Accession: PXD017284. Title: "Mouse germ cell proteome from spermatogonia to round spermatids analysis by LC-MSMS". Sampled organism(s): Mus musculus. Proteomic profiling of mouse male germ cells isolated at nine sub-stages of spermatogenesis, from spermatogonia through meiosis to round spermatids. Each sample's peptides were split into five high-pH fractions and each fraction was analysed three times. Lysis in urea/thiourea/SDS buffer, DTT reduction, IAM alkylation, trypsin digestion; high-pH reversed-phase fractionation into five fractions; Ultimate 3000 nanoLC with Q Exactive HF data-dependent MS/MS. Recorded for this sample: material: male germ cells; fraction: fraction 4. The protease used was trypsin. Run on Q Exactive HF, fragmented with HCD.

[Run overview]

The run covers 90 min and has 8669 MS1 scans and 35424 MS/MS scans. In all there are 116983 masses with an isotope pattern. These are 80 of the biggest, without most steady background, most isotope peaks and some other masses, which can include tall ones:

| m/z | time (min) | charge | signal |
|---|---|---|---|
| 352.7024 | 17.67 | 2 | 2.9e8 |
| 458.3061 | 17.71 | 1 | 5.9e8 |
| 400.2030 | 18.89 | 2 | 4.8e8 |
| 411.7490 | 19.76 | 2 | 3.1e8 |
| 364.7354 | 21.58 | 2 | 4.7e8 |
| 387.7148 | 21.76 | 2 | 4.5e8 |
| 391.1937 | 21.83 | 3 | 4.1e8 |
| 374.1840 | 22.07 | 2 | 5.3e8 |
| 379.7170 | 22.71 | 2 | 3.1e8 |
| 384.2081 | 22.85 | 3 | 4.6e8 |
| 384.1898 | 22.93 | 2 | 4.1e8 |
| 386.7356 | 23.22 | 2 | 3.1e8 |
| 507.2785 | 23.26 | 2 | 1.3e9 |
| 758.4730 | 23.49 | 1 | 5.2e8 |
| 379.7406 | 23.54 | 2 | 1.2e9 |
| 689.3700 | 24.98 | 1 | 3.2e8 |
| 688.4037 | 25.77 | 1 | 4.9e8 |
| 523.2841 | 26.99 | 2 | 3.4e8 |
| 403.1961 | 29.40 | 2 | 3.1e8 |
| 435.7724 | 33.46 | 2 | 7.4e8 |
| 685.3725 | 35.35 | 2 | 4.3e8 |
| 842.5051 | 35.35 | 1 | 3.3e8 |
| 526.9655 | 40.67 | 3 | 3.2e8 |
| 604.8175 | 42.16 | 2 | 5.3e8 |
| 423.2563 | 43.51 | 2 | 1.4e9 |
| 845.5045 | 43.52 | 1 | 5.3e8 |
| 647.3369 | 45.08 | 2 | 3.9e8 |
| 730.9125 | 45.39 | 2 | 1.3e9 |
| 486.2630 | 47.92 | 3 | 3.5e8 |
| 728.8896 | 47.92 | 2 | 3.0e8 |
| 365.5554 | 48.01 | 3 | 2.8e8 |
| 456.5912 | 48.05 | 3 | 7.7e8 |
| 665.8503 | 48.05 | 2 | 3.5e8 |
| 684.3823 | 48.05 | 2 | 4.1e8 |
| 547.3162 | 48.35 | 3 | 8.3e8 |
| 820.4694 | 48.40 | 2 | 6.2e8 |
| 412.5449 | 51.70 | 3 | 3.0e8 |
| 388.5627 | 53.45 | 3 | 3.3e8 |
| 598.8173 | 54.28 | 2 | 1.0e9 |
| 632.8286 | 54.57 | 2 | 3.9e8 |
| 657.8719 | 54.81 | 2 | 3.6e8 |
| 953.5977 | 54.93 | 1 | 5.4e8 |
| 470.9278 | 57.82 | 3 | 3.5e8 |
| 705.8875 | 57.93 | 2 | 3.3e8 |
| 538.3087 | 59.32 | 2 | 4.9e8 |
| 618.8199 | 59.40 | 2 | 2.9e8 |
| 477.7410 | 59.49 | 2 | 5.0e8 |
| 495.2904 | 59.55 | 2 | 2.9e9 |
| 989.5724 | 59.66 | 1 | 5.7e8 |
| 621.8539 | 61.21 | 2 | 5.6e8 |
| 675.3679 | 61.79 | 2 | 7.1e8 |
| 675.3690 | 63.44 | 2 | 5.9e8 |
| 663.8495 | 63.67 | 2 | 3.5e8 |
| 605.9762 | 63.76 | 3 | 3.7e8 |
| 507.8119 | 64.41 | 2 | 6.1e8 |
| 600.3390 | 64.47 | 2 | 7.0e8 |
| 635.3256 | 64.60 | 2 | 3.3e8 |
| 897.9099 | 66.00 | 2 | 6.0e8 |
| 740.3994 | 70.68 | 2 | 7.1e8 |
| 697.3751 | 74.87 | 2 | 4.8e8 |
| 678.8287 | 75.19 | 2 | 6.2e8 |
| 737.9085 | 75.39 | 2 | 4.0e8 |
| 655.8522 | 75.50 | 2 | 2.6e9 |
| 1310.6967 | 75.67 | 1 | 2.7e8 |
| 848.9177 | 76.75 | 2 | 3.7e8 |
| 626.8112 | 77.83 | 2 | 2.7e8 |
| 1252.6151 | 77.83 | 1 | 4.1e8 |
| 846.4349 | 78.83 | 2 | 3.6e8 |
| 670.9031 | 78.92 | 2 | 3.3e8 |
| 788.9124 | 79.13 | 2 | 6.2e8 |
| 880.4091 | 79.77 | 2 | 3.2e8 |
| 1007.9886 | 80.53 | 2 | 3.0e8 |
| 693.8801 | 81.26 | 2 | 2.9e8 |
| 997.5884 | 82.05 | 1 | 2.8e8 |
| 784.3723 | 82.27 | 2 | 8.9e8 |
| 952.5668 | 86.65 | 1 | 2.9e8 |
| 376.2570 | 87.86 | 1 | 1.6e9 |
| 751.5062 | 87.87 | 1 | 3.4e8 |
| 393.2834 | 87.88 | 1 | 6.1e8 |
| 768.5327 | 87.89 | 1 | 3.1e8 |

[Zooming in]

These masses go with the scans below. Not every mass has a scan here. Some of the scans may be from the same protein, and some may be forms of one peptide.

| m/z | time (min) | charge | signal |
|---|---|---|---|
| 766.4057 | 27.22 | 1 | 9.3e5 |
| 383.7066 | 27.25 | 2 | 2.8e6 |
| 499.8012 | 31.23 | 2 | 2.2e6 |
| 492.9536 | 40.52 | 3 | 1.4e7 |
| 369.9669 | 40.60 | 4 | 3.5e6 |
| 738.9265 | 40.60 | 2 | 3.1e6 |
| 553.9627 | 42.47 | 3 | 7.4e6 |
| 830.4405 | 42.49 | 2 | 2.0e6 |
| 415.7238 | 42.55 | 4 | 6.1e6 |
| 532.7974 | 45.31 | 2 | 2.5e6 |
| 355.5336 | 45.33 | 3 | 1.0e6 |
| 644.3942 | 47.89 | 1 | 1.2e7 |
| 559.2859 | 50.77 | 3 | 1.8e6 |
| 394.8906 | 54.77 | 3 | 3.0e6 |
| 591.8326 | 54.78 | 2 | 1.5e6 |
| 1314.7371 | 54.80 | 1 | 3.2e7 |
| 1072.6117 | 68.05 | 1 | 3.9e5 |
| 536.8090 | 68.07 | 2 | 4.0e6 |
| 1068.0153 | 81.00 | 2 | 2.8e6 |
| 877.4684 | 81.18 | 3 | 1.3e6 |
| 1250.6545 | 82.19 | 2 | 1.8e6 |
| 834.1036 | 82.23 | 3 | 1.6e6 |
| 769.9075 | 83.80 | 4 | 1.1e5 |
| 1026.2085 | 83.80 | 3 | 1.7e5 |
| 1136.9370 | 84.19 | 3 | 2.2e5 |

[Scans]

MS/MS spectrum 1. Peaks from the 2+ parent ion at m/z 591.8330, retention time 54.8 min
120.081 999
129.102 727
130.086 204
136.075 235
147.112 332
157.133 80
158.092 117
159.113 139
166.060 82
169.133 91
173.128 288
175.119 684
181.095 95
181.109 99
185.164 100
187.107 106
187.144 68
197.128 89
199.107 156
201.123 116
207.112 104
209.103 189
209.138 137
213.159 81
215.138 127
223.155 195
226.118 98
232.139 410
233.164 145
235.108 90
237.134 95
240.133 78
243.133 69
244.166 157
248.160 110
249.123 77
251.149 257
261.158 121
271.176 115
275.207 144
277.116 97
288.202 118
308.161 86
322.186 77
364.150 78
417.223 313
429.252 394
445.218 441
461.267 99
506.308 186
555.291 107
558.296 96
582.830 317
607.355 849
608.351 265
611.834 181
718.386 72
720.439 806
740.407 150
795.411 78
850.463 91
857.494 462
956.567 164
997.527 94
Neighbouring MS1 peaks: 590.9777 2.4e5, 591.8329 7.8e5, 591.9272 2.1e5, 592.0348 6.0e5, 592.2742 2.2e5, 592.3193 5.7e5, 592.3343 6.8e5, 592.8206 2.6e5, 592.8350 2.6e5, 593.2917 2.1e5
Ranking:
1) EPVHLTFALR, probability 99%
Source protein: Proliferating cell nuclear antigen (Pcna, P17918)
Peak labels:
120.081 999 immonium F
129.102 727 ?
130.086 204 ?
136.075 235 ?
147.112 332 ?
157.133 80 ?
158.092 117 y1-NH3
159.113 139 ?
166.060 82 ?
169.133 91 int. PV-CO
173.128 288 ?
175.119 684 y1
181.095 95 ?
181.109 99 ?
185.164 100 ?
187.107 106 ?
187.144 68 int. LT-CO
197.128 89 int. PV
199.107 156 a2
201.123 116 ?
207.112 104 ?
209.103 189 ?
209.138 137 int. VH-CO
213.159 81 ?
215.138 127 int. LT
223.155 195 int. HL-CO
226.118 98 ?
232.139 410 ?
233.164 145 ?
235.108 90 ?
237.134 95 int. VH
240.133 78 ?
243.133 69 ?
244.166 157 ?
248.160 110 ?
249.123 77 int. TF
251.149 257 int. HL
261.158 121 ?
271.176 115 y2-NH3
275.207 144 ?
277.116 97 ?
288.202 118 y2
308.161 86 b3-H2O
322.186 77 ?
364.150 78 ?
417.223 313 ?
429.252 394 y7++
445.218 441 b4-H2O
461.267 99 ?
506.308 186 y4
555.291 107 ?
558.296 96 ?
582.830 317 precursor-H2O++
607.355 849 y5
608.351 265 ?
611.834 181 ?
718.386 72 ?
720.439 806 y6
740.407 150 ?
795.411 78 ?
850.463 91 ?
857.494 462 y7
956.567 164 y8
997.527 94 ?

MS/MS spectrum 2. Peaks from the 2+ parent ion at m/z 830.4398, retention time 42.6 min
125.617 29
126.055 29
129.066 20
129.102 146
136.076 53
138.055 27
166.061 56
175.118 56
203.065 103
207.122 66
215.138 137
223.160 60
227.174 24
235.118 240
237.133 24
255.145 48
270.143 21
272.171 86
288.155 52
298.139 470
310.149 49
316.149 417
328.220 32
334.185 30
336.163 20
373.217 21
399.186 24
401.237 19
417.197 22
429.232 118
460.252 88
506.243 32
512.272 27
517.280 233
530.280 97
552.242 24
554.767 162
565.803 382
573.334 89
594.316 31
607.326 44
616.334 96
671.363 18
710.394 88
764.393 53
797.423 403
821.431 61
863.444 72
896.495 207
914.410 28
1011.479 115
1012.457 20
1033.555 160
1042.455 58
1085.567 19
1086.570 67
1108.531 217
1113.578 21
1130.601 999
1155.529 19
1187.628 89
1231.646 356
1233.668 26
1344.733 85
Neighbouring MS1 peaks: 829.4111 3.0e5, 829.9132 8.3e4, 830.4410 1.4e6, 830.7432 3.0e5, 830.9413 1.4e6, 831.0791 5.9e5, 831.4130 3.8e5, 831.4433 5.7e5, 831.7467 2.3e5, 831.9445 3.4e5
Ranking:
1) DSLITPHVSHLSTPR, probability 99%
Source protein: E3 SUMO-protein ligase RanBP2 (Ranbp2, Q9ERU9)
Peak labels:
125.617 29 ?
126.055 29 ?
129.066 20 ?
129.102 146 ?
136.076 53 ?
138.055 27 ?
166.061 56 ?
175.118 56 y1
203.065 103 b2
207.122 66 int. PH-CO
215.138 137 int. IT
223.160 60 ?
227.174 24 int. LI
235.118 240 int. PH
237.133 24 int. HV
255.145 48 y2-NH3
270.143 21 ?
272.171 86 y2
288.155 52 a3
298.139 470 b3-H2O
310.149 49 ?
316.149 417 b3
328.220 32 int. LIT
334.185 30 int. PHV
336.163 20 int. TPH
373.217 21 y3
399.186 24 ?
401.237 19 a4
417.197 22 ?
429.232 118 b4
460.252 88 y4
506.243 32 ?
512.272 27 b5-H2O
517.280 233 y9++
530.280 97 b5
552.242 24 ?
554.767 162 ?
565.803 382 y10++
573.334 89 y5
594.316 31 ?
607.326 44 y11-H2O++
616.334 96 y11++
671.363 18 int. PHVSHL
710.394 88 y6
764.393 53 b7
797.423 403 y7
821.431 61 precursor-H2O++
863.444 72 ?
896.495 207 y8
914.410 28 ?
1011.479 115 ?
1012.457 20 ?
1033.555 160 y9
1042.455 58 ?
1085.567 19 ?
1086.570 67 ?
1108.531 217 ?
1113.578 21 y10-NH3
1130.601 999 y10
1155.529 19 ?
1187.628 89 ?
1231.646 356 y11
1233.668 26 ?
1344.733 85 y12

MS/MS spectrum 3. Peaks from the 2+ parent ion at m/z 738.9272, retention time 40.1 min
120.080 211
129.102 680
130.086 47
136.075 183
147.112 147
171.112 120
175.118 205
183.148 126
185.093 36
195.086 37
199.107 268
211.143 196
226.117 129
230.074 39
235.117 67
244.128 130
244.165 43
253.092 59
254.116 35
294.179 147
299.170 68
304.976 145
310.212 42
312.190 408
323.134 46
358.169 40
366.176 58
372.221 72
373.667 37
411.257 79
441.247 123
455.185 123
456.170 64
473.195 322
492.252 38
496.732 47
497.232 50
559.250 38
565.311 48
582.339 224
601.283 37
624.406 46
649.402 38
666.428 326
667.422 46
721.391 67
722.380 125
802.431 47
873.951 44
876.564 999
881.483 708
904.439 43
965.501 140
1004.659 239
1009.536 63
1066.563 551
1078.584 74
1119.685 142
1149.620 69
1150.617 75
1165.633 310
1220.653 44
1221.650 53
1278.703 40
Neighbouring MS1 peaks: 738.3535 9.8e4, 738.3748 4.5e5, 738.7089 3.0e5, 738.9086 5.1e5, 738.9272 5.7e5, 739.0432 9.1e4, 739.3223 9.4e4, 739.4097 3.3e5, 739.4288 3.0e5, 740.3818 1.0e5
Ranking:
1) NDKDKPLPPLLAR, probability 99%
Source protein: Chromodomain-helicase-DNA-binding protein 4 (Chd4, Q6PDQ2)
Peak labels:
120.080 211 ?
129.102 680 ?
130.086 47 ?
136.075 183 ?
147.112 147 ?
171.112 120 ?
175.118 205 y1
183.148 126 ?
185.093 36 ?
195.086 37 ?
199.107 268 ?
211.143 196 ?
226.117 129 ?
230.074 39 b2
235.117 67 ?
244.128 130 ?
244.165 43 ?
253.092 59 ?
254.116 35 ?
294.179 147 ?
299.170 68 ?
304.976 145 ?
310.212 42 ?
312.190 408 ?
323.134 46 ?
358.169 40 b3
366.176 58 ?
372.221 72 int. KDK
373.667 37 ?
411.257 79 ?
441.247 123 ?
455.185 123 b4-H2O
456.170 64 b4-NH3
473.195 322 b4
492.252 38 ?
496.732 47 ?
497.232 50 ?
559.250 38 ?
565.311 48 ?
582.339 224 ?
601.283 37 b5
624.406 46 ?
649.402 38 y6-NH3
666.428 326 y6
667.422 46 ?
721.391 67 ?
722.380 125 ?
802.431 47 ?
873.951 44 ?
876.564 999 y8
881.483 708 ?
904.439 43 ?
965.501 140 ?
1004.659 239 y9
1009.536 63 ?
1066.563 551 ?
1078.584 74 ?
1119.685 142 y10
1149.620 69 ?
1150.617 75 ?
1165.633 310 ?
1220.653 44 ?
1221.650 53 ?
1278.703 40 ?

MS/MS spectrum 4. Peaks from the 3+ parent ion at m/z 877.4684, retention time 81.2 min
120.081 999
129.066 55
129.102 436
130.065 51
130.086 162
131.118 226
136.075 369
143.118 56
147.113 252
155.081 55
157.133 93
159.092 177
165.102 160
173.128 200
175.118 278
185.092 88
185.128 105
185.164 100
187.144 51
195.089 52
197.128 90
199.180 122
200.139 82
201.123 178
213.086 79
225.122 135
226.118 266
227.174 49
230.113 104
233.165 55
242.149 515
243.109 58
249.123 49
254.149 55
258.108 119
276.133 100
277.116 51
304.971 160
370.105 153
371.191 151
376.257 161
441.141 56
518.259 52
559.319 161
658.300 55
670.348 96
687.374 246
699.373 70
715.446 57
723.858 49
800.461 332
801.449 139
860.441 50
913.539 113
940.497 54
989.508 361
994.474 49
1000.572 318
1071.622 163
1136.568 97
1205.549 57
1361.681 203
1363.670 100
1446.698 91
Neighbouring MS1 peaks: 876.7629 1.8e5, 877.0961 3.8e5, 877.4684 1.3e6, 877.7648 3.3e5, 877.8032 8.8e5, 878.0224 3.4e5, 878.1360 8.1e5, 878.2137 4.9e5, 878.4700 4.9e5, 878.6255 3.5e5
Ranking:
1) LQEFLQTLKDDDLASLLQNQAVK, probability 99%
Source protein: Fanconi anemia group I protein homolog (Fanci, Q8K368)
Peak labels:
120.081 999 immonium F
129.066 55 ?
129.102 436 y1-H2O
130.065 51 ?
130.086 162 y1-NH3
131.118 226 ?
136.075 369 ?
143.118 56 ?
147.113 252 y1
155.081 55 ?
157.133 93 int. LA-CO
159.092 177 ?
165.102 160 ?
173.128 200 int. SL-CO
175.118 278 ?
185.092 88 ?
185.128 105 int. LA
185.164 100 ?
187.144 51 ?
195.089 52 ?
197.128 90 ?
199.180 122 int. LL-CO
200.139 82 ?
201.123 178 int. SL
213.086 79 ?
225.122 135 b2-NH3
226.118 266 ?
227.174 49 int. LL
230.113 104 int. QT
233.165 55 ?
242.149 515 b2
243.109 58 int. QN
249.123 49 int. EF-CO
254.149 55 ?
258.108 119 int. QE
276.133 100 ?
277.116 51 int. EF
304.971 160 ?
370.105 153 ?
371.191 151 b3
376.257 161 ?
441.141 56 ?
518.259 52 b4
559.319 161 y5
658.300 55 ?
670.348 96 y6-NH3
687.374 246 y6
699.373 70 y13-NH3++
715.446 57 ?
723.858 49 b12++
800.461 332 y7
801.449 139 ?
860.441 50 b7
913.539 113 y8
940.497 54 ?
989.508 361 ?
994.474 49 ?
1000.572 318 y9
1071.622 163 y10
1136.568 97 ?
1205.549 57 ?
1361.681 203 ?
1363.670 100 ?
1446.698 91 b12

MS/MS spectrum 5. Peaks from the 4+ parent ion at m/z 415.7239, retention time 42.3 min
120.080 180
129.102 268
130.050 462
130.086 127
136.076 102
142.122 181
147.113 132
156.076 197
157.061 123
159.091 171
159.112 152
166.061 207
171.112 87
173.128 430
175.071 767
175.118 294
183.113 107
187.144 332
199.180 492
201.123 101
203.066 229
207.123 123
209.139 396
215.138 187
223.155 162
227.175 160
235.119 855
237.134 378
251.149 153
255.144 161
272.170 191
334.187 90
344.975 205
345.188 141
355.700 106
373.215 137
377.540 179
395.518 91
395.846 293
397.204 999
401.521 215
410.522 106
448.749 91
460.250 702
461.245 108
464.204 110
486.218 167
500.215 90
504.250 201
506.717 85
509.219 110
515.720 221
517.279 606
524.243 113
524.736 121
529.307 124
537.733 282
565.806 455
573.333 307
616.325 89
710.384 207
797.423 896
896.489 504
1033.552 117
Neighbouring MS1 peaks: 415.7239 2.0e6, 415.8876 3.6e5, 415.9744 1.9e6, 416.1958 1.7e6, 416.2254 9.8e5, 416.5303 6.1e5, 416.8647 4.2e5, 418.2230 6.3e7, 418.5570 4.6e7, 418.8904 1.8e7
Same neutral mass as scan 2, at another charge and at about the same time. Recurring here: that scan's y4, y5, y7, y8, y9, y9++, y10++ and y11++.
Ranking:
1) DSLITPHVSHLSTPR, probability 99%
Source protein: E3 SUMO-protein ligase RanBP2 (Ranbp2, Q9ERU9)
Peak labels:
120.080 180 ?
129.102 268 ?
130.050 462 ?
130.086 127 ?
136.076 102 ?
142.122 181 ?
147.113 132 ?
156.076 197 ?
157.061 123 ?
159.091 171 ?
159.112 152 ?
166.061 207 ?
171.112 87 ?
173.128 430 ?
175.071 767 a2
175.118 294 y1
183.113 107 ?
187.144 332 ?
199.180 492 ?
201.123 101 ?
203.066 229 b2
207.123 123 ?
209.139 396 ?
215.138 187 ?
223.155 162 ?
227.175 160 ?
235.119 855 ?
237.134 378 ?
251.149 153 ?
255.144 161 y2-NH3
272.170 191 y2
334.187 90 int. PHV
344.975 205 ?
345.188 141 y9+++
355.700 106 y6++
373.215 137 y3
377.540 179 y10+++
395.518 91 ?
395.846 293 ?
397.204 999 ?
401.521 215 ?
410.522 106 ?
448.749 91 y8++
460.250 702 y4
461.245 108 ?
464.204 110 ?
486.218 167 ?
500.215 90 ?
504.250 201 ?
506.717 85 ?
509.219 110 ?
515.720 221 ?
517.279 606 y9++
524.243 113 ?
524.736 121 ?
529.307 124 ?
537.733 282 ?
565.806 455 y10++
573.333 307 y5
616.325 89 y11++
710.384 207 ?
797.423 896 y7
896.489 504 y8
1033.552 117 y9

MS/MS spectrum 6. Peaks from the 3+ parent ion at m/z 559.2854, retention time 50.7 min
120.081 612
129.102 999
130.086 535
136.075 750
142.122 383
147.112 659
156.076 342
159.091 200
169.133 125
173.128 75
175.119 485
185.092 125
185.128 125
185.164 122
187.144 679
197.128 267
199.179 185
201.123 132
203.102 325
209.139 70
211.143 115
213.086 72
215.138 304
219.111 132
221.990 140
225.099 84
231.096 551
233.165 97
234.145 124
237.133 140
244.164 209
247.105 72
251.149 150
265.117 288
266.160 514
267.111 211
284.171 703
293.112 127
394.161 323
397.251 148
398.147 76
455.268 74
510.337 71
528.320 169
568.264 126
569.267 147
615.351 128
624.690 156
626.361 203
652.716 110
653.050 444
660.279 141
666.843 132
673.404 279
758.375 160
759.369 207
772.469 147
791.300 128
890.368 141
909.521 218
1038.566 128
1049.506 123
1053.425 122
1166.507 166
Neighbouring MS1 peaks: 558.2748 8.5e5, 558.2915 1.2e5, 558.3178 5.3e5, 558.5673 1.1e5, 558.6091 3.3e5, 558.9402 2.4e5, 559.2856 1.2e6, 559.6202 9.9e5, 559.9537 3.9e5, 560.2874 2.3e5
Ranking:
1) ITEYMEHVYLIHK, probability 99%
Source protein: Oxysterol-binding protein-related protein 2 (Osbpl2, Q8BX94)
Peak labels:
120.081 612 ?
129.102 999 y1-H2O
130.086 535 y1-NH3
136.075 750 immonium Y
142.122 383 ?
147.112 659 y1
156.076 342 ?
159.091 200 ?
169.133 125 ?
173.128 75 ?
175.119 485 ?
185.092 125 ?
185.128 125 ?
185.164 122 ?
187.144 679 a2
197.128 267 b2-H2O
199.179 185 ?
201.123 132 ?
203.102 325 ?
209.139 70 ?
211.143 115 ?
213.086 72 ?
215.138 304 b2
219.111 132 ?
221.990 140 ?
225.099 84 ?
231.096 551 ?
233.165 97 ?
234.145 124 ?
237.133 140 ?
244.164 209 ?
247.105 72 ?
251.149 150 ?
265.117 288 ?
266.160 514 y2-H2O
267.111 211 ?
284.171 703 y2
293.112 127 ?
394.161 323 int. TEY
397.251 148 y3
398.147 76 int. MEH
455.268 74 y7++
510.337 71 y4
528.320 169 ?
568.264 126 ?
569.267 147 ?
615.351 128 ?
624.690 156 ?
626.361 203 ?
652.716 110 ?
653.050 444 ?
660.279 141 ?
666.843 132 y10++
673.404 279 y5
758.375 160 ?
759.369 207 ?
772.469 147 y6
791.300 128 ?
890.368 141 ?
909.521 218 y7
1038.566 128 y8
1049.506 123 ?
1053.425 122 ?
1166.507 166 b9

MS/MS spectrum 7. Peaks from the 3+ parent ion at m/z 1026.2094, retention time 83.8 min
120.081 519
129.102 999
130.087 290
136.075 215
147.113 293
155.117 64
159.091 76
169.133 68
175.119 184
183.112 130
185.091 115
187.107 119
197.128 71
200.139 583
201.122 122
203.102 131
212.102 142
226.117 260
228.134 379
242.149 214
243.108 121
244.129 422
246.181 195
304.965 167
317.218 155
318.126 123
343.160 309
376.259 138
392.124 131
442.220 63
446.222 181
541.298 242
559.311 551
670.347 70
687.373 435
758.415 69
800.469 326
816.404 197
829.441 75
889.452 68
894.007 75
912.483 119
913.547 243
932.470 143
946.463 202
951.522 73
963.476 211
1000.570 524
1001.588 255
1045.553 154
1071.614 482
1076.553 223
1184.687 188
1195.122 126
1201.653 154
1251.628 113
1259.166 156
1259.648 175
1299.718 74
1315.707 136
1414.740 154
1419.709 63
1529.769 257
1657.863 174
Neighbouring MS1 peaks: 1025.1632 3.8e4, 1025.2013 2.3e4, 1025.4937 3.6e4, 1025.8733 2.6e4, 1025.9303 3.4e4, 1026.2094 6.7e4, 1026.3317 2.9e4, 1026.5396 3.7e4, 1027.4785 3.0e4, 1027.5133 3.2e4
Ranking:
1) TTDKLQEFLQTLKDDDLASLLQNQAVK via the M+1 peak, probability 99%
Source protein: Fanconi anemia group I protein homolog (Fanci, Q8K368)
Peak labels:
120.081 519 immonium F
129.102 999 y1-H2O
130.087 290 y1-NH3
136.075 215 ?
147.113 293 y1
155.117 64 ?
159.091 76 ?
169.133 68 ?
175.119 184 ?
183.112 130 int. SL-H2O
185.091 115 b2-H2O
187.107 119 ?
197.128 71 ?
200.139 583 ?
201.122 122 int. SL
203.102 131 b2
212.102 142 ?
226.117 260 ?
228.134 379 ?
242.149 214 int. LQ
243.108 121 int. QN
244.129 422 int. DK
246.181 195 y2
304.965 167 ?
317.218 155 y3
318.126 123 b3
343.160 309 ?
376.259 138 ?
392.124 131 ?
442.220 63 ?
446.222 181 b4
541.298 242 b5-H2O
559.311 551 b5
670.347 70 b6-NH3
687.373 435 b6
758.415 69 ?
800.469 326 y7
816.404 197 b7
829.441 75 y15++
889.452 68 ?
894.007 75 ?
912.483 119 ?
913.547 243 y8
932.470 143 ?
946.463 202 b16++
951.522 73 ?
963.476 211 b8
1000.570 524 y9
1001.588 255 ?
1045.553 154 ?
1071.614 482 y10
1076.553 223 b9
1184.687 188 y11
1195.122 126 b21++
1201.653 154 ?
1251.628 113 ?
1259.166 156 b22++
1259.648 175 ?
1299.718 74 y12
1315.707 136 y23++
1414.740 154 y13
1419.709 63 ?
1529.769 257 y14
1657.863 174 y15

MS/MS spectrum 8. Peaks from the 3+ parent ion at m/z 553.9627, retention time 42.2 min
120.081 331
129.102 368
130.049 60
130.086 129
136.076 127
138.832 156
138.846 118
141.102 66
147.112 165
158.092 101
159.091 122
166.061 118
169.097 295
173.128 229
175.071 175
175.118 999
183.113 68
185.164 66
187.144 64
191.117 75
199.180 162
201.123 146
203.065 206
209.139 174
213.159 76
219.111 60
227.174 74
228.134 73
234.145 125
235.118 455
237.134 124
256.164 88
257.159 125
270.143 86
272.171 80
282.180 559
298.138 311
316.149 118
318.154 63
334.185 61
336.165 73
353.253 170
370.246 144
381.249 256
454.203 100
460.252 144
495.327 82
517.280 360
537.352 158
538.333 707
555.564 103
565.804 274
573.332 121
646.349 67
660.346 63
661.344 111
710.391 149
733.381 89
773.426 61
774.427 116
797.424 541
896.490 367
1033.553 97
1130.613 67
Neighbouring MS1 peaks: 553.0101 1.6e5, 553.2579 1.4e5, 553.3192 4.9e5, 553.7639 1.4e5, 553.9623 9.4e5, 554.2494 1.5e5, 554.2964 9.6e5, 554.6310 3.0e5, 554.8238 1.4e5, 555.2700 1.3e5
Same neutral mass as scan 5, at another charge and at about the same time. Recurring here: that scan's y2, y4, y5, y7, y8, y9, y9++ and y10++.
Ranking:
1) DSLITPHVSHLSTPR, probability 99%
Source protein: E3 SUMO-protein ligase RanBP2 (Ranbp2, Q9ERU9)
Peak labels:
120.081 331 ?
129.102 368 ?
130.049 60 ?
130.086 129 ?
136.076 127 ?
138.832 156 ?
138.846 118 ?
141.102 66 ?
147.112 165 ?
158.092 101 y1-NH3
159.091 122 ?
166.061 118 ?
169.097 295 ?
173.128 229 ?
175.071 175 a2
175.118 999 y1
183.113 68 ?
185.164 66 ?
187.144 64 ?
191.117 75 ?
199.180 162 ?
201.123 146 ?
203.065 206 b2
209.139 174 ?
213.159 76 ?
219.111 60 ?
227.174 74 ?
228.134 73 ?
234.145 125 ?
235.118 455 ?
237.134 124 ?
256.164 88 ?
257.159 125 ?
270.143 86 ?
272.171 80 y2
282.180 559 ?
298.138 311 b3-H2O
316.149 118 b3
318.154 63 int. TPH-H2O
334.185 61 int. PHV
336.165 73 int. TPH
353.253 170 ?
370.246 144 ?
381.249 256 ?
454.203 100 ?
460.252 144 y4
495.327 82 ?
517.280 360 y9++
537.352 158 ?
538.333 707 ?
555.564 103 ?
565.804 274 y10++
573.332 121 y5
646.349 67 ?
660.346 63 ?
661.344 111 ?
710.391 149 y6
733.381 89 ?
773.426 61 ?
774.427 116 ?
797.424 541 y7
896.490 367 y8
1033.553 97 y9
1130.613 67 y10

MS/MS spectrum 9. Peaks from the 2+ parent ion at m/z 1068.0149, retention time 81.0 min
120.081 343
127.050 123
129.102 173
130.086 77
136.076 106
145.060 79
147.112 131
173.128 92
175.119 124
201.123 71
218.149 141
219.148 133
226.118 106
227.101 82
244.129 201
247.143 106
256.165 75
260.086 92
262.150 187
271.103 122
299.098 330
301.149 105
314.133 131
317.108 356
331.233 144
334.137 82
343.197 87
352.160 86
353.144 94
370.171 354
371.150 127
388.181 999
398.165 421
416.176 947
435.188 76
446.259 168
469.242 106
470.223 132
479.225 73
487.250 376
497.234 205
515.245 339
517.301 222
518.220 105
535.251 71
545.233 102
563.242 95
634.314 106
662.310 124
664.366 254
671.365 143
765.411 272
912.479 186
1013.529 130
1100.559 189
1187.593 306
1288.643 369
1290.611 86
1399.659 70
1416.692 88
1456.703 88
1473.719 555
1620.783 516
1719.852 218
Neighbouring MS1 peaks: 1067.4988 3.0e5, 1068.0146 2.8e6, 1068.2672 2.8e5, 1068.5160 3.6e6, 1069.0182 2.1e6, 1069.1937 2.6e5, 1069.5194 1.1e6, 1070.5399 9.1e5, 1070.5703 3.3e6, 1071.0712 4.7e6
Ranking:
1) N(deam)GSGVVFGQTSSTFTFADLAK, probability 98%
Source protein: E3 SUMO-protein ligase RanBP2 (Ranbp2, Q9ERU9)
Peak labels:
120.081 343 immonium F
127.050 123 ?
129.102 173 y1-H2O
130.086 77 y1-NH3
136.076 106 ?
145.060 79 a2
147.112 131 y1
173.128 92 ?
175.119 124 ?
201.123 71 y2-NH3
218.149 141 y2
219.148 133 int. VF-CO
226.118 106 int. SGV-H2O
227.101 82 ?
244.129 201 int. SGV
247.143 106 int. VF
256.165 75 int. GVV
260.086 92 b3
262.150 187 ?
271.103 122 ?
299.098 330 b4-H2O
301.149 105 int. GSGV
314.133 131 ?
317.108 356 b4
331.233 144 y3
334.137 82 int. FAD
343.197 87 int. SGVV
352.160 86 ?
353.144 94 ?
370.171 354 ?
371.150 127 ?
388.181 999 a5
398.165 421 b5-H2O
416.176 947 b5
435.188 76 int. TFAD
446.259 168 y4
469.242 106 ?
470.223 132 ?
479.225 73 ?
487.250 376 a6
497.234 205 b6-H2O
515.245 339 b6
517.301 222 y5
518.220 105 ?
535.251 71 ?
545.233 102 ?
563.242 95 ?
634.314 106 a7
662.310 124 b7
664.366 254 y6
671.365 143 ?
765.411 272 y7
912.479 186 y8
1013.529 130 y9
1100.559 189 y10
1187.593 306 y11
1288.643 369 y12
1290.611 86 ?
1399.659 70 y13-NH3
1416.692 88 y13
1456.703 88 ?
1473.719 555 y14
1620.783 516 y15
1719.852 218 y16

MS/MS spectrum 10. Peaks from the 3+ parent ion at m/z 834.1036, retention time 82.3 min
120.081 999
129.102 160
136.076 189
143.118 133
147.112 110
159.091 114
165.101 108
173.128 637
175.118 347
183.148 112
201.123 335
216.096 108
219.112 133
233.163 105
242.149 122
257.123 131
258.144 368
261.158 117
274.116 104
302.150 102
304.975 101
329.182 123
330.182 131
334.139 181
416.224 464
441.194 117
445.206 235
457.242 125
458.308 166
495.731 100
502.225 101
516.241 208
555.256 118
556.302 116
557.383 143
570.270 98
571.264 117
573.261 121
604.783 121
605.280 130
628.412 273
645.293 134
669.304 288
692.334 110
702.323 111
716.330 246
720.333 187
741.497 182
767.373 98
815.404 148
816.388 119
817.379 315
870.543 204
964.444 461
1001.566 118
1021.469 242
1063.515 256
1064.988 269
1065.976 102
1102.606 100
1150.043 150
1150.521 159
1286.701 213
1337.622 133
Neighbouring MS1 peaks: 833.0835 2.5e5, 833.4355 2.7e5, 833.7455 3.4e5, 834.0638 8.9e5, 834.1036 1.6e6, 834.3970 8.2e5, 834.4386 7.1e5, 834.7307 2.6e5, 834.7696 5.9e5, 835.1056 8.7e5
Ranking:
1) SIQQVLQSQDSPSTMELAVAVLR, probability 99%
Source protein: Proline-, glutamic acid- and leucine-rich protein 1 (Pelp1, Q9DBD5)
Peak labels:
120.081 999 ?
129.102 160 ?
136.076 189 ?
143.118 133 ?
147.112 110 ?
159.091 114 ?
165.101 108 ?
173.128 637 a2
175.118 347 y1
183.148 112 ?
201.123 335 b2
216.096 108 ?
219.112 133 ?
233.163 105 ?
242.149 122 int. AVA
257.123 131 ?
258.144 368 ?
261.158 117 ?
274.116 104 ?
302.150 102 ?
304.975 101 ?
329.182 123 b3
330.182 131 ?
334.139 181 ?
416.224 464 ?
441.194 117 ?
445.206 235 ?
457.242 125 b4
458.308 166 y4
495.731 100 ?
502.225 101 ?
516.241 208 ?
555.256 118 ?
556.302 116 b5
557.383 143 y5
570.270 98 ?
571.264 117 ?
573.261 121 ?
604.783 121 ?
605.280 130 ?
628.412 273 y6
645.293 134 ?
669.304 288 ?
692.334 110 ?
702.323 111 ?
716.330 246 ?
720.333 187 ?
741.497 182 y7
767.373 98 ?
815.404 148 ?
816.388 119 ?
817.379 315 ?
870.543 204 y8
964.444 461 ?
1001.566 118 y9
1021.469 242 ?
1063.515 256 ?
1064.988 269 ?
1065.976 102 ?
1102.606 100 ?
1150.043 150 ?
1150.521 159 ?
1286.701 213 y12
1337.622 133 ?

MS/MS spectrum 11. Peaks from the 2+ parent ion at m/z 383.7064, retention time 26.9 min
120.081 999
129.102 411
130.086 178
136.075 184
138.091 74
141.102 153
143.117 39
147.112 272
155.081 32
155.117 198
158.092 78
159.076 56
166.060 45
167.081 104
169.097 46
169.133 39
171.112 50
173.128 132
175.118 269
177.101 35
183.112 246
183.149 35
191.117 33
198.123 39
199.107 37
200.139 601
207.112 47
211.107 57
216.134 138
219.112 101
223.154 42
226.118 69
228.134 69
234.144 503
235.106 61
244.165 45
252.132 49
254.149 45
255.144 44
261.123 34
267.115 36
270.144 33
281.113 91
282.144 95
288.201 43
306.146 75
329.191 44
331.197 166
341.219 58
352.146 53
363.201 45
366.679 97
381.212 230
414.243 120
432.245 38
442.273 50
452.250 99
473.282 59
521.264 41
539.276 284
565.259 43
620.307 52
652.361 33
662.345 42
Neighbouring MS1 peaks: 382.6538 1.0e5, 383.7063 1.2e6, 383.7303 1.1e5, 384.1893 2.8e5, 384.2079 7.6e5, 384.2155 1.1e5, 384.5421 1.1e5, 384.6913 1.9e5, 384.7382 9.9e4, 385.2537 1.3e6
Ranking:
1) NLSAFSK, probability 99%
Source protein: E3 SUMO-protein ligase RanBP2 (Ranbp2, Q9ERU9)
Peak labels:
120.081 999 immonium F
129.102 411 y1-H2O
130.086 178 y1-NH3
136.075 184 ?
138.091 74 ?
141.102 153 ?
143.117 39 ?
147.112 272 y1
155.081 32 ?
155.117 198 ?
158.092 78 ?
159.076 56 int. SA
166.060 45 ?
167.081 104 ?
169.097 46 ?
169.133 39 ?
171.112 50 ?
173.128 132 ?
175.118 269 ?
177.101 35 ?
183.112 246 ?
183.149 35 ?
191.117 33 int. AF-CO
198.123 39 ?
199.107 37 ?
200.139 601 a2
207.112 47 int. FS-CO
211.107 57 b2-NH3
216.134 138 y2-H2O
219.112 101 int. AF
223.154 42 ?
226.118 69 ?
228.134 69 b2
234.144 503 y2
235.106 61 int. FS
244.165 45 ?
252.132 49 ?
254.149 45 ?
255.144 44 ?
261.123 34 ?
267.115 36 ?
270.144 33 y5++
281.113 91 ?
282.144 95 ?
288.201 43 ?
306.146 75 int. SAF
329.191 44 ?
331.197 166 ?
341.219 58 ?
352.146 53 ?
363.201 45 y3-H2O
366.679 97 ?
381.212 230 y3
414.243 120 ?
432.245 38 ?
442.273 50 ?
452.250 99 y4
473.282 59 ?
521.264 41 ?
539.276 284 y5
565.259 43 ?
620.307 52 b6
652.361 33 y6
662.345 42 ?

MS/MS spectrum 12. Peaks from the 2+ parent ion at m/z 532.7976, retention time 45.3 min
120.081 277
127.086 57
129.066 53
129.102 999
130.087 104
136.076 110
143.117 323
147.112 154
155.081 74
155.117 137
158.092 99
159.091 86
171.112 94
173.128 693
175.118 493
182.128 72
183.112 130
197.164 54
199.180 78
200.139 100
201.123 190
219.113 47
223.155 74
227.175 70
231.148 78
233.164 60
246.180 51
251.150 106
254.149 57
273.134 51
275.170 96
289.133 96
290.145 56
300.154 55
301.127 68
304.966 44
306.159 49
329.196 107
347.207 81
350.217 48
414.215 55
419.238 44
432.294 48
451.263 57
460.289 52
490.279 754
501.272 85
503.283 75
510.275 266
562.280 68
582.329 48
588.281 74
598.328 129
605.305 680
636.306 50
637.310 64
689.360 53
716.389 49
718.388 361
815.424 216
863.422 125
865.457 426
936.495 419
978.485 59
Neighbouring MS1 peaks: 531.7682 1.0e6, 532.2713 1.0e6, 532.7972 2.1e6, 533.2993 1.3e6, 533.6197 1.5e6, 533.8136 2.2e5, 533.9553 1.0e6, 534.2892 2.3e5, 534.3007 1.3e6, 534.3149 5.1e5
Ranking:
1) KAFLN(deam)AIMR, probability 99%
Source protein: Chromodomain-helicase-DNA-binding protein 4 (Chd4, Q6PDQ2) (or a close relative)
Peak labels:
120.081 277 immonium F
127.086 57 ?
129.066 53 ?
129.102 999 ?
130.087 104 ?
136.076 110 ?
143.117 323 ?
147.112 154 ?
155.081 74 ?
155.117 137 ?
158.092 99 y1-NH3
159.091 86 ?
171.112 94 ?
173.128 693 ?
175.118 493 y1
182.128 72 b2-H2O
183.112 130 b2-NH3
197.164 54 ?
199.180 78 ?
200.139 100 b2
201.123 190 ?
219.113 47 int. AF
223.155 74 ?
227.175 70 ?
231.148 78 ?
233.164 60 ?
246.180 51 ?
251.150 106 ?
254.149 57 ?
273.134 51 ?
275.170 96 ?
289.133 96 y2-NH3
290.145 56 ?
300.154 55 int. LN(deam)A
301.127 68 ?
304.966 44 ?
306.159 49 y2
329.196 107 b3-H2O
347.207 81 b3
350.217 48 ?
414.215 55 ?
419.238 44 y3
432.294 48 a4
451.263 57 ?
460.289 52 b4
490.279 754 y4
501.272 85 ?
503.283 75 ?
510.275 266 ?
562.280 68 ?
582.329 48 ?
588.281 74 y5-NH3
598.328 129 ?
605.305 680 y5
636.306 50 ?
637.310 64 ?
689.360 53 ?
716.389 49 ?
718.388 361 y6
815.424 216 ?
863.422 125 ?
865.457 426 y7
936.495 419 y8
978.485 59 ?

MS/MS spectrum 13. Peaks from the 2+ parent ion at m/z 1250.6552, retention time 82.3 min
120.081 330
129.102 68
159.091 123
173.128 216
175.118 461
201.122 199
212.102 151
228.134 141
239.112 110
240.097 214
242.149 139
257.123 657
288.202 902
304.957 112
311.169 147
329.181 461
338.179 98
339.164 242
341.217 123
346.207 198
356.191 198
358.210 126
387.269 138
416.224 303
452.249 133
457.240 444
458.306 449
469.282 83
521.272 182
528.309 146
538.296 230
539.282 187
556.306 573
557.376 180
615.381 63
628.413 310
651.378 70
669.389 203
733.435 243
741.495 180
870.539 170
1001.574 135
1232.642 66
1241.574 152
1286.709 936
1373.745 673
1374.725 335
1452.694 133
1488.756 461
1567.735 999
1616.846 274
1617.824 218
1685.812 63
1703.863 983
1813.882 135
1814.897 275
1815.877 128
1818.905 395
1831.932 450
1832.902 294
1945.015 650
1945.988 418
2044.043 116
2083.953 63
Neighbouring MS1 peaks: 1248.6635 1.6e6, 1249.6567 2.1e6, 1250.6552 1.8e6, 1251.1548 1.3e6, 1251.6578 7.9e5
Same neutral mass as scan 10, in a different charge state and at about the same time. The peaks in common include scan 10's y1, y4, y5, y6, y7, y8, y9 and y12.
Ranking:
1) SIQQVLQSQDSPSTMELAVAVLR, probability 99%
Source protein: Proline-, glutamic acid- and leucine-rich protein 1 (Pelp1, Q9DBD5)
Peak labels:
120.081 330 ?
129.102 68 ?
159.091 123 ?
173.128 216 a2
175.118 461 y1
201.122 199 b2
212.102 151 ?
228.134 141 int. QV
239.112 110 ?
240.097 214 ?
242.149 139 int. IQ
257.123 657 int. QQ
288.202 902 y2
304.957 112 ?
311.169 147 b3-H2O
329.181 461 b3
338.179 98 ?
339.164 242 ?
341.217 123 int. QVL
346.207 198 ?
356.191 198 int. QQV
358.210 126 ?
387.269 138 y3
416.224 303 ?
452.249 133 ?
457.240 444 b4
458.306 449 y4
469.282 83 ?
521.272 182 ?
528.309 146 a5
538.296 230 b5-H2O
539.282 187 b5-NH3
556.306 573 b5
557.376 180 y5
615.381 63 ?
628.413 310 y6
651.378 70 b6-H2O
669.389 203 b6
733.435 243 ?
741.495 180 y7
870.539 170 y8
1001.574 135 y9
1232.642 66 ?
1241.574 152 ?
1286.709 936 y12
1373.745 673 y13
1374.725 335 ?
1452.694 133 ?
1488.756 461 y14
1567.735 999 ?
1616.846 274 ?
1617.824 218 ?
1685.812 63 ?
1703.863 983 y16
1813.882 135 y17-H2O
1814.897 275 y17-NH3
1815.877 128 ?
1818.905 395 ?
1831.932 450 y17
1832.902 294 ?
1945.015 650 y18
1945.988 418 ?
2044.043 116 y19
2083.953 63 ?

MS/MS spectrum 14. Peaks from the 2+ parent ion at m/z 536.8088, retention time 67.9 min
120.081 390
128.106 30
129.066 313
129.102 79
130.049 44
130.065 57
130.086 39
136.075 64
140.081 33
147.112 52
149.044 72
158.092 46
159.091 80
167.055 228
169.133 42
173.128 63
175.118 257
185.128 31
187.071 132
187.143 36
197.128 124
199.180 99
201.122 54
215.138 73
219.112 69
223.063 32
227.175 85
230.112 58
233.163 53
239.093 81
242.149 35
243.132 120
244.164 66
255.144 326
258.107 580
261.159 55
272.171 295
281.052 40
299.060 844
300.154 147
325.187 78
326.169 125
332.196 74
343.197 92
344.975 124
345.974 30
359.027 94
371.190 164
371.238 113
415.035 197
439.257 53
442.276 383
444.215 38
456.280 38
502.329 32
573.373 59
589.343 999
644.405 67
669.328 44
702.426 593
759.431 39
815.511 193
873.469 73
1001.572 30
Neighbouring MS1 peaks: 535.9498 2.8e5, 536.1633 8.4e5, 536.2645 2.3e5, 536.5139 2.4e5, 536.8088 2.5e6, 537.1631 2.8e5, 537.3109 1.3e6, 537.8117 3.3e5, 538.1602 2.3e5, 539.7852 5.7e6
Ranking:
1) AGELLFAVPR, probability 99%
Source protein: N-lysine methyltransferase SETD6 (Setd6, Q9CWY3)
Peak labels:
120.081 390 immonium F
128.106 30 ?
129.066 313 b2
129.102 79 ?
130.049 44 ?
130.065 57 ?
130.086 39 ?
136.075 64 ?
140.081 33 ?
147.112 52 ?
149.044 72 ?
158.092 46 y1-NH3
159.091 80 ?
167.055 228 ?
169.133 42 int. VP-CO
173.128 63 ?
175.118 257 y1
185.128 31 ?
187.071 132 int. GE
187.143 36 ?
197.128 124 int. VP
199.180 99 int. LL-CO
201.122 54 ?
215.138 73 int. EL-CO
219.112 69 int. FA
223.063 32 ?
227.175 85 int. LL
230.112 58 a3
233.163 53 int. LF-CO
239.093 81 ?
242.149 35 ?
243.132 120 int. EL
244.164 66 ?
255.144 326 y2-NH3
258.107 580 b3
261.159 55 int. LF
272.171 295 y2
281.052 40 ?
299.060 844 ?
300.154 147 int. GEL
325.187 78 ?
326.169 125 ?
332.196 74 int. LFA
343.197 92 a4
344.975 124 ?
345.974 30 ?
359.027 94 ?
371.190 164 b4
371.238 113 y3
415.035 197 ?
439.257 53 ?
442.276 383 y4
444.215 38 ?
456.280 38 ?
502.329 32 ?
573.373 59 ?
589.343 999 y5
644.405 67 ?
669.328 44 ?
702.426 593 y6
759.431 39 ?
815.511 193 y7
873.469 73 ?
1001.572 30 y9

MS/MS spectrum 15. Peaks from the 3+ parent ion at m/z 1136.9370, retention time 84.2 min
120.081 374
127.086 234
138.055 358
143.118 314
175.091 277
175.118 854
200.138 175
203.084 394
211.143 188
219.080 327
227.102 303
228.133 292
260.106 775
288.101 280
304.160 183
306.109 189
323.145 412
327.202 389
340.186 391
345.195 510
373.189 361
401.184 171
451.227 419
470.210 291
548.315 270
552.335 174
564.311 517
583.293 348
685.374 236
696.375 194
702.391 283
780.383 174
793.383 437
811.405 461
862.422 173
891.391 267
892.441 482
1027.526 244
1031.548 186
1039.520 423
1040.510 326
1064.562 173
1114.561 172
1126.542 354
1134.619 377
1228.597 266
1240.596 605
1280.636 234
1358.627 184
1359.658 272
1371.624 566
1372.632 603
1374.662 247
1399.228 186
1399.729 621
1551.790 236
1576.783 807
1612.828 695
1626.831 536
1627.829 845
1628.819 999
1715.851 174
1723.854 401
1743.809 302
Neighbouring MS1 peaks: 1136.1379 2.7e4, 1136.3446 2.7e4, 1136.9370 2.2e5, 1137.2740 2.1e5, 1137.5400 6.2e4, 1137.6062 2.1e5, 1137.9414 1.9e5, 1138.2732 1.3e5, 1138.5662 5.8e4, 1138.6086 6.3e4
Ranking:
1) GQHFLLDPLLPELLVFPAQTDLHEHPLYR, probability 90%
Source protein: 28S rRNA (cytosine-C(5))-methyltransferase (Nsun5, Q8K4F6)
Peak labels:
120.081 374 immonium F
127.086 234 ?
138.055 358 ?
143.118 314 ?
175.091 277 ?
175.118 854 y1
200.138 175 ?
203.084 394 ?
211.143 188 ?
219.080 327 ?
227.102 303 b4-NH3++
228.133 292 ?
260.106 775 ?
288.101 280 ?
304.160 183 ?
306.109 189 ?
323.145 412 b3
327.202 389 ?
340.186 391 b6-NH3++
345.195 510 ?
373.189 361 ?
401.184 171 ?
451.227 419 ?
470.210 291 b4
548.315 270 y4
552.335 174 int. PELLV
564.311 517 ?
583.293 348 b5
685.374 236 y5
696.375 194 b6
702.391 283 ?
780.383 174 y13-NH3++
793.383 437 b7-H2O
811.405 461 b7
862.422 173 y14++
891.391 267 ?
892.441 482 ?
1027.526 244 ?
1031.548 186 ?
1039.520 423 ?
1040.510 326 ?
1064.562 173 y8
1114.561 172 ?
1126.542 354 ?
1134.619 377 b10
1228.597 266 ?
1240.596 605 ?
1280.636 234 y10
1358.627 184 ?
1359.658 272 ?
1371.624 566 ?
1372.632 603 ?
1374.662 247 ?
1399.228 186 ?
1399.729 621 ?
1551.790 236 ?
1576.783 807 y13
1612.828 695 ?
1626.831 536 ?
1627.829 845 ?
1628.819 999 ?
1715.851 174 ?
1723.854 401 y14
1743.809 302 ?

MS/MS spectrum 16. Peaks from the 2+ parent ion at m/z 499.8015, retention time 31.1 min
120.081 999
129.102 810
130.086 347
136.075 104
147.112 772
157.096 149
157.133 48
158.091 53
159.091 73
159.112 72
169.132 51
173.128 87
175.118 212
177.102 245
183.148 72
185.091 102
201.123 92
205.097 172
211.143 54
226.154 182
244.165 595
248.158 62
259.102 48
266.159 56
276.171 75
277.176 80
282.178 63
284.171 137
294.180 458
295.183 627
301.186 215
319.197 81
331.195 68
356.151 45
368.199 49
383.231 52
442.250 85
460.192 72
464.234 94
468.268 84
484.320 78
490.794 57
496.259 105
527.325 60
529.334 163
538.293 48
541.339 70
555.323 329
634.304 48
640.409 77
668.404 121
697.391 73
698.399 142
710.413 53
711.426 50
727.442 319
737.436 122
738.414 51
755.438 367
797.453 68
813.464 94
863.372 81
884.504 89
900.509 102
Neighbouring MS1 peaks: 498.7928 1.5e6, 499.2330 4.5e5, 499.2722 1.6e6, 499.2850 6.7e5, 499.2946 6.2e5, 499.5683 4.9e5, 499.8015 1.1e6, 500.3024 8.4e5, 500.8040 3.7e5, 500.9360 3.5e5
Ranking:
1) RVGLELSPK, probability 99%
Source protein: N-lysine methyltransferase SETD6 (Setd6, Q9CWY3)
Peak labels:
120.081 999 ?
129.102 810 y1-H2O
130.086 347 y1-NH3
136.075 104 ?
147.112 772 y1
157.096 149 ?
157.133 48 ?
158.091 53 ?
159.091 73 ?
159.112 72 ?
169.132 51 ?
173.128 87 ?
175.118 212 ?
177.102 245 ?
183.148 72 ?
185.091 102 ?
201.123 92 ?
205.097 172 ?
211.143 54 ?
226.154 182 y2-H2O
244.165 595 y2
248.158 62 ?
259.102 48 ?
266.159 56 ?
276.171 75 ?
277.176 80 ?
282.178 63 ?
284.171 137 ?
294.180 458 ?
295.183 627 b3-H2O
301.186 215 ?
319.197 81 ?
331.195 68 y3
356.151 45 ?
368.199 49 ?
383.231 52 ?
442.250 85 ?
460.192 72 ?
464.234 94 ?
468.268 84 ?
484.320 78 ?
490.794 57 precursor-H2O++
496.259 105 ?
527.325 60 a5
529.334 163 ?
538.293 48 b5-NH3
541.339 70 ?
555.323 329 b5
634.304 48 ?
640.409 77 a6
668.404 121 b6
697.391 73 ?
698.399 142 ?
710.413 53 ?
711.426 50 ?
727.442 319 a7
737.436 122 ?
738.414 51 b7-NH3
755.438 367 b7
797.453 68 ?
813.464 94 ?
863.372 81 ?
884.504 89 ?
900.509 102 ?

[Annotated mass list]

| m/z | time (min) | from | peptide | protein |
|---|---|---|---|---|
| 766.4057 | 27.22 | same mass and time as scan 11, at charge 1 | NLSAFSK | Ranbp2 |
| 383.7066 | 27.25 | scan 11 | NLSAFSK | Ranbp2 |
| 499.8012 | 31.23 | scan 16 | RVGLELSPK | Setd6 |
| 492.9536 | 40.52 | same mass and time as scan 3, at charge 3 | NDKDKPLPPLLAR | Chd4 |
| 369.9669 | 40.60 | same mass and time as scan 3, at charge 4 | NDKDKPLPPLLAR | Chd4 |
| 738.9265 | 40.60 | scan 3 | NDKDKPLPPLLAR | Chd4 |
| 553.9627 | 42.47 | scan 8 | DSLITPHVSHLSTPR | Ranbp2 |
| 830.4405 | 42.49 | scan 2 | DSLITPHVSHLSTPR | Ranbp2 |
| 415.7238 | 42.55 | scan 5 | DSLITPHVSHLSTPR | Ranbp2 |
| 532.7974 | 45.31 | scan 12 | KAFLN(deam)AIMR | Chd4 (or a close relative) |
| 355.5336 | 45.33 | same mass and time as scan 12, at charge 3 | KAFLN(deam)AIMR | Chd4 (or a close relative) |
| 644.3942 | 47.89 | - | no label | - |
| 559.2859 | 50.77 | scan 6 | ITEYMEHVYLIHK | Osbpl2 |
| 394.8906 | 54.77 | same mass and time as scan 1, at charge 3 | EPVHLTFALR | Pcna |
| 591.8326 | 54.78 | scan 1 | EPVHLTFALR | Pcna |
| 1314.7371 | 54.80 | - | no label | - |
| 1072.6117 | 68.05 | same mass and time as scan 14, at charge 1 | AGELLFAVPR | Setd6 |
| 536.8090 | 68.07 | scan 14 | AGELLFAVPR | Setd6 |
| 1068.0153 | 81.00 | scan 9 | N(deam)GSGVVFGQTSSTFTFADLAK | Ranbp2 |
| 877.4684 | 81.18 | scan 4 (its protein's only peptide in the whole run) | LQEFLQTLKDDDLASLLQNQAVK | Fanci (rests on one peptide) |
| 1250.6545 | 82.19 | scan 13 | SIQQVLQSQDSPSTMELAVAVLR | Pelp1 |
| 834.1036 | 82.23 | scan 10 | SIQQVLQSQDSPSTMELAVAVLR | Pelp1 |
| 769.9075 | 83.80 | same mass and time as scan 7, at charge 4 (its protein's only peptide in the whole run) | TTDKLQEFLQTLKDDDLASLLQNQAVK via the M+1 peak | Fanci (rests on one peptide) |
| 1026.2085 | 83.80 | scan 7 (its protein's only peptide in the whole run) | TTDKLQEFLQTLKDDDLASLLQNQAVK via the M+1 peak | Fanci (rests on one peptide) |
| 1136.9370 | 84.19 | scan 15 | GQHFLLDPLLPELLVFPAQTDLHEHPLYR | Nsun5 |

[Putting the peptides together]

- Scans 2, 5, 8, 9 and 11: 3 peptides of E3 SUMO-protein ligase RanBP2 (Ranbp2, Q9ERU9). These scans cover residues 1769-1789, 2283-2297 and 2433-2439 of its 3053 residues.
- Scans 3 and 12: 2 peptides of Chromodomain-helicase-DNA-binding protein 4 (Chd4, Q6PDQ2). These scans cover residues 1387-1399 and 1415-1423 of its 1915 residues. 1 of the peptides could also come from a close relative.
- Scans 4 and 7: 2 peptides of Fanconi anemia group I protein homolog (Fanci, Q8K368). These scans cover residues 13-39 of its 1330 residues.
- Scans 14 and 16: 2 peptides of N-lysine methyltransferase SETD6 (Setd6, Q9CWY3). These scans cover residues 55-63 and 85-94 of its 473 residues.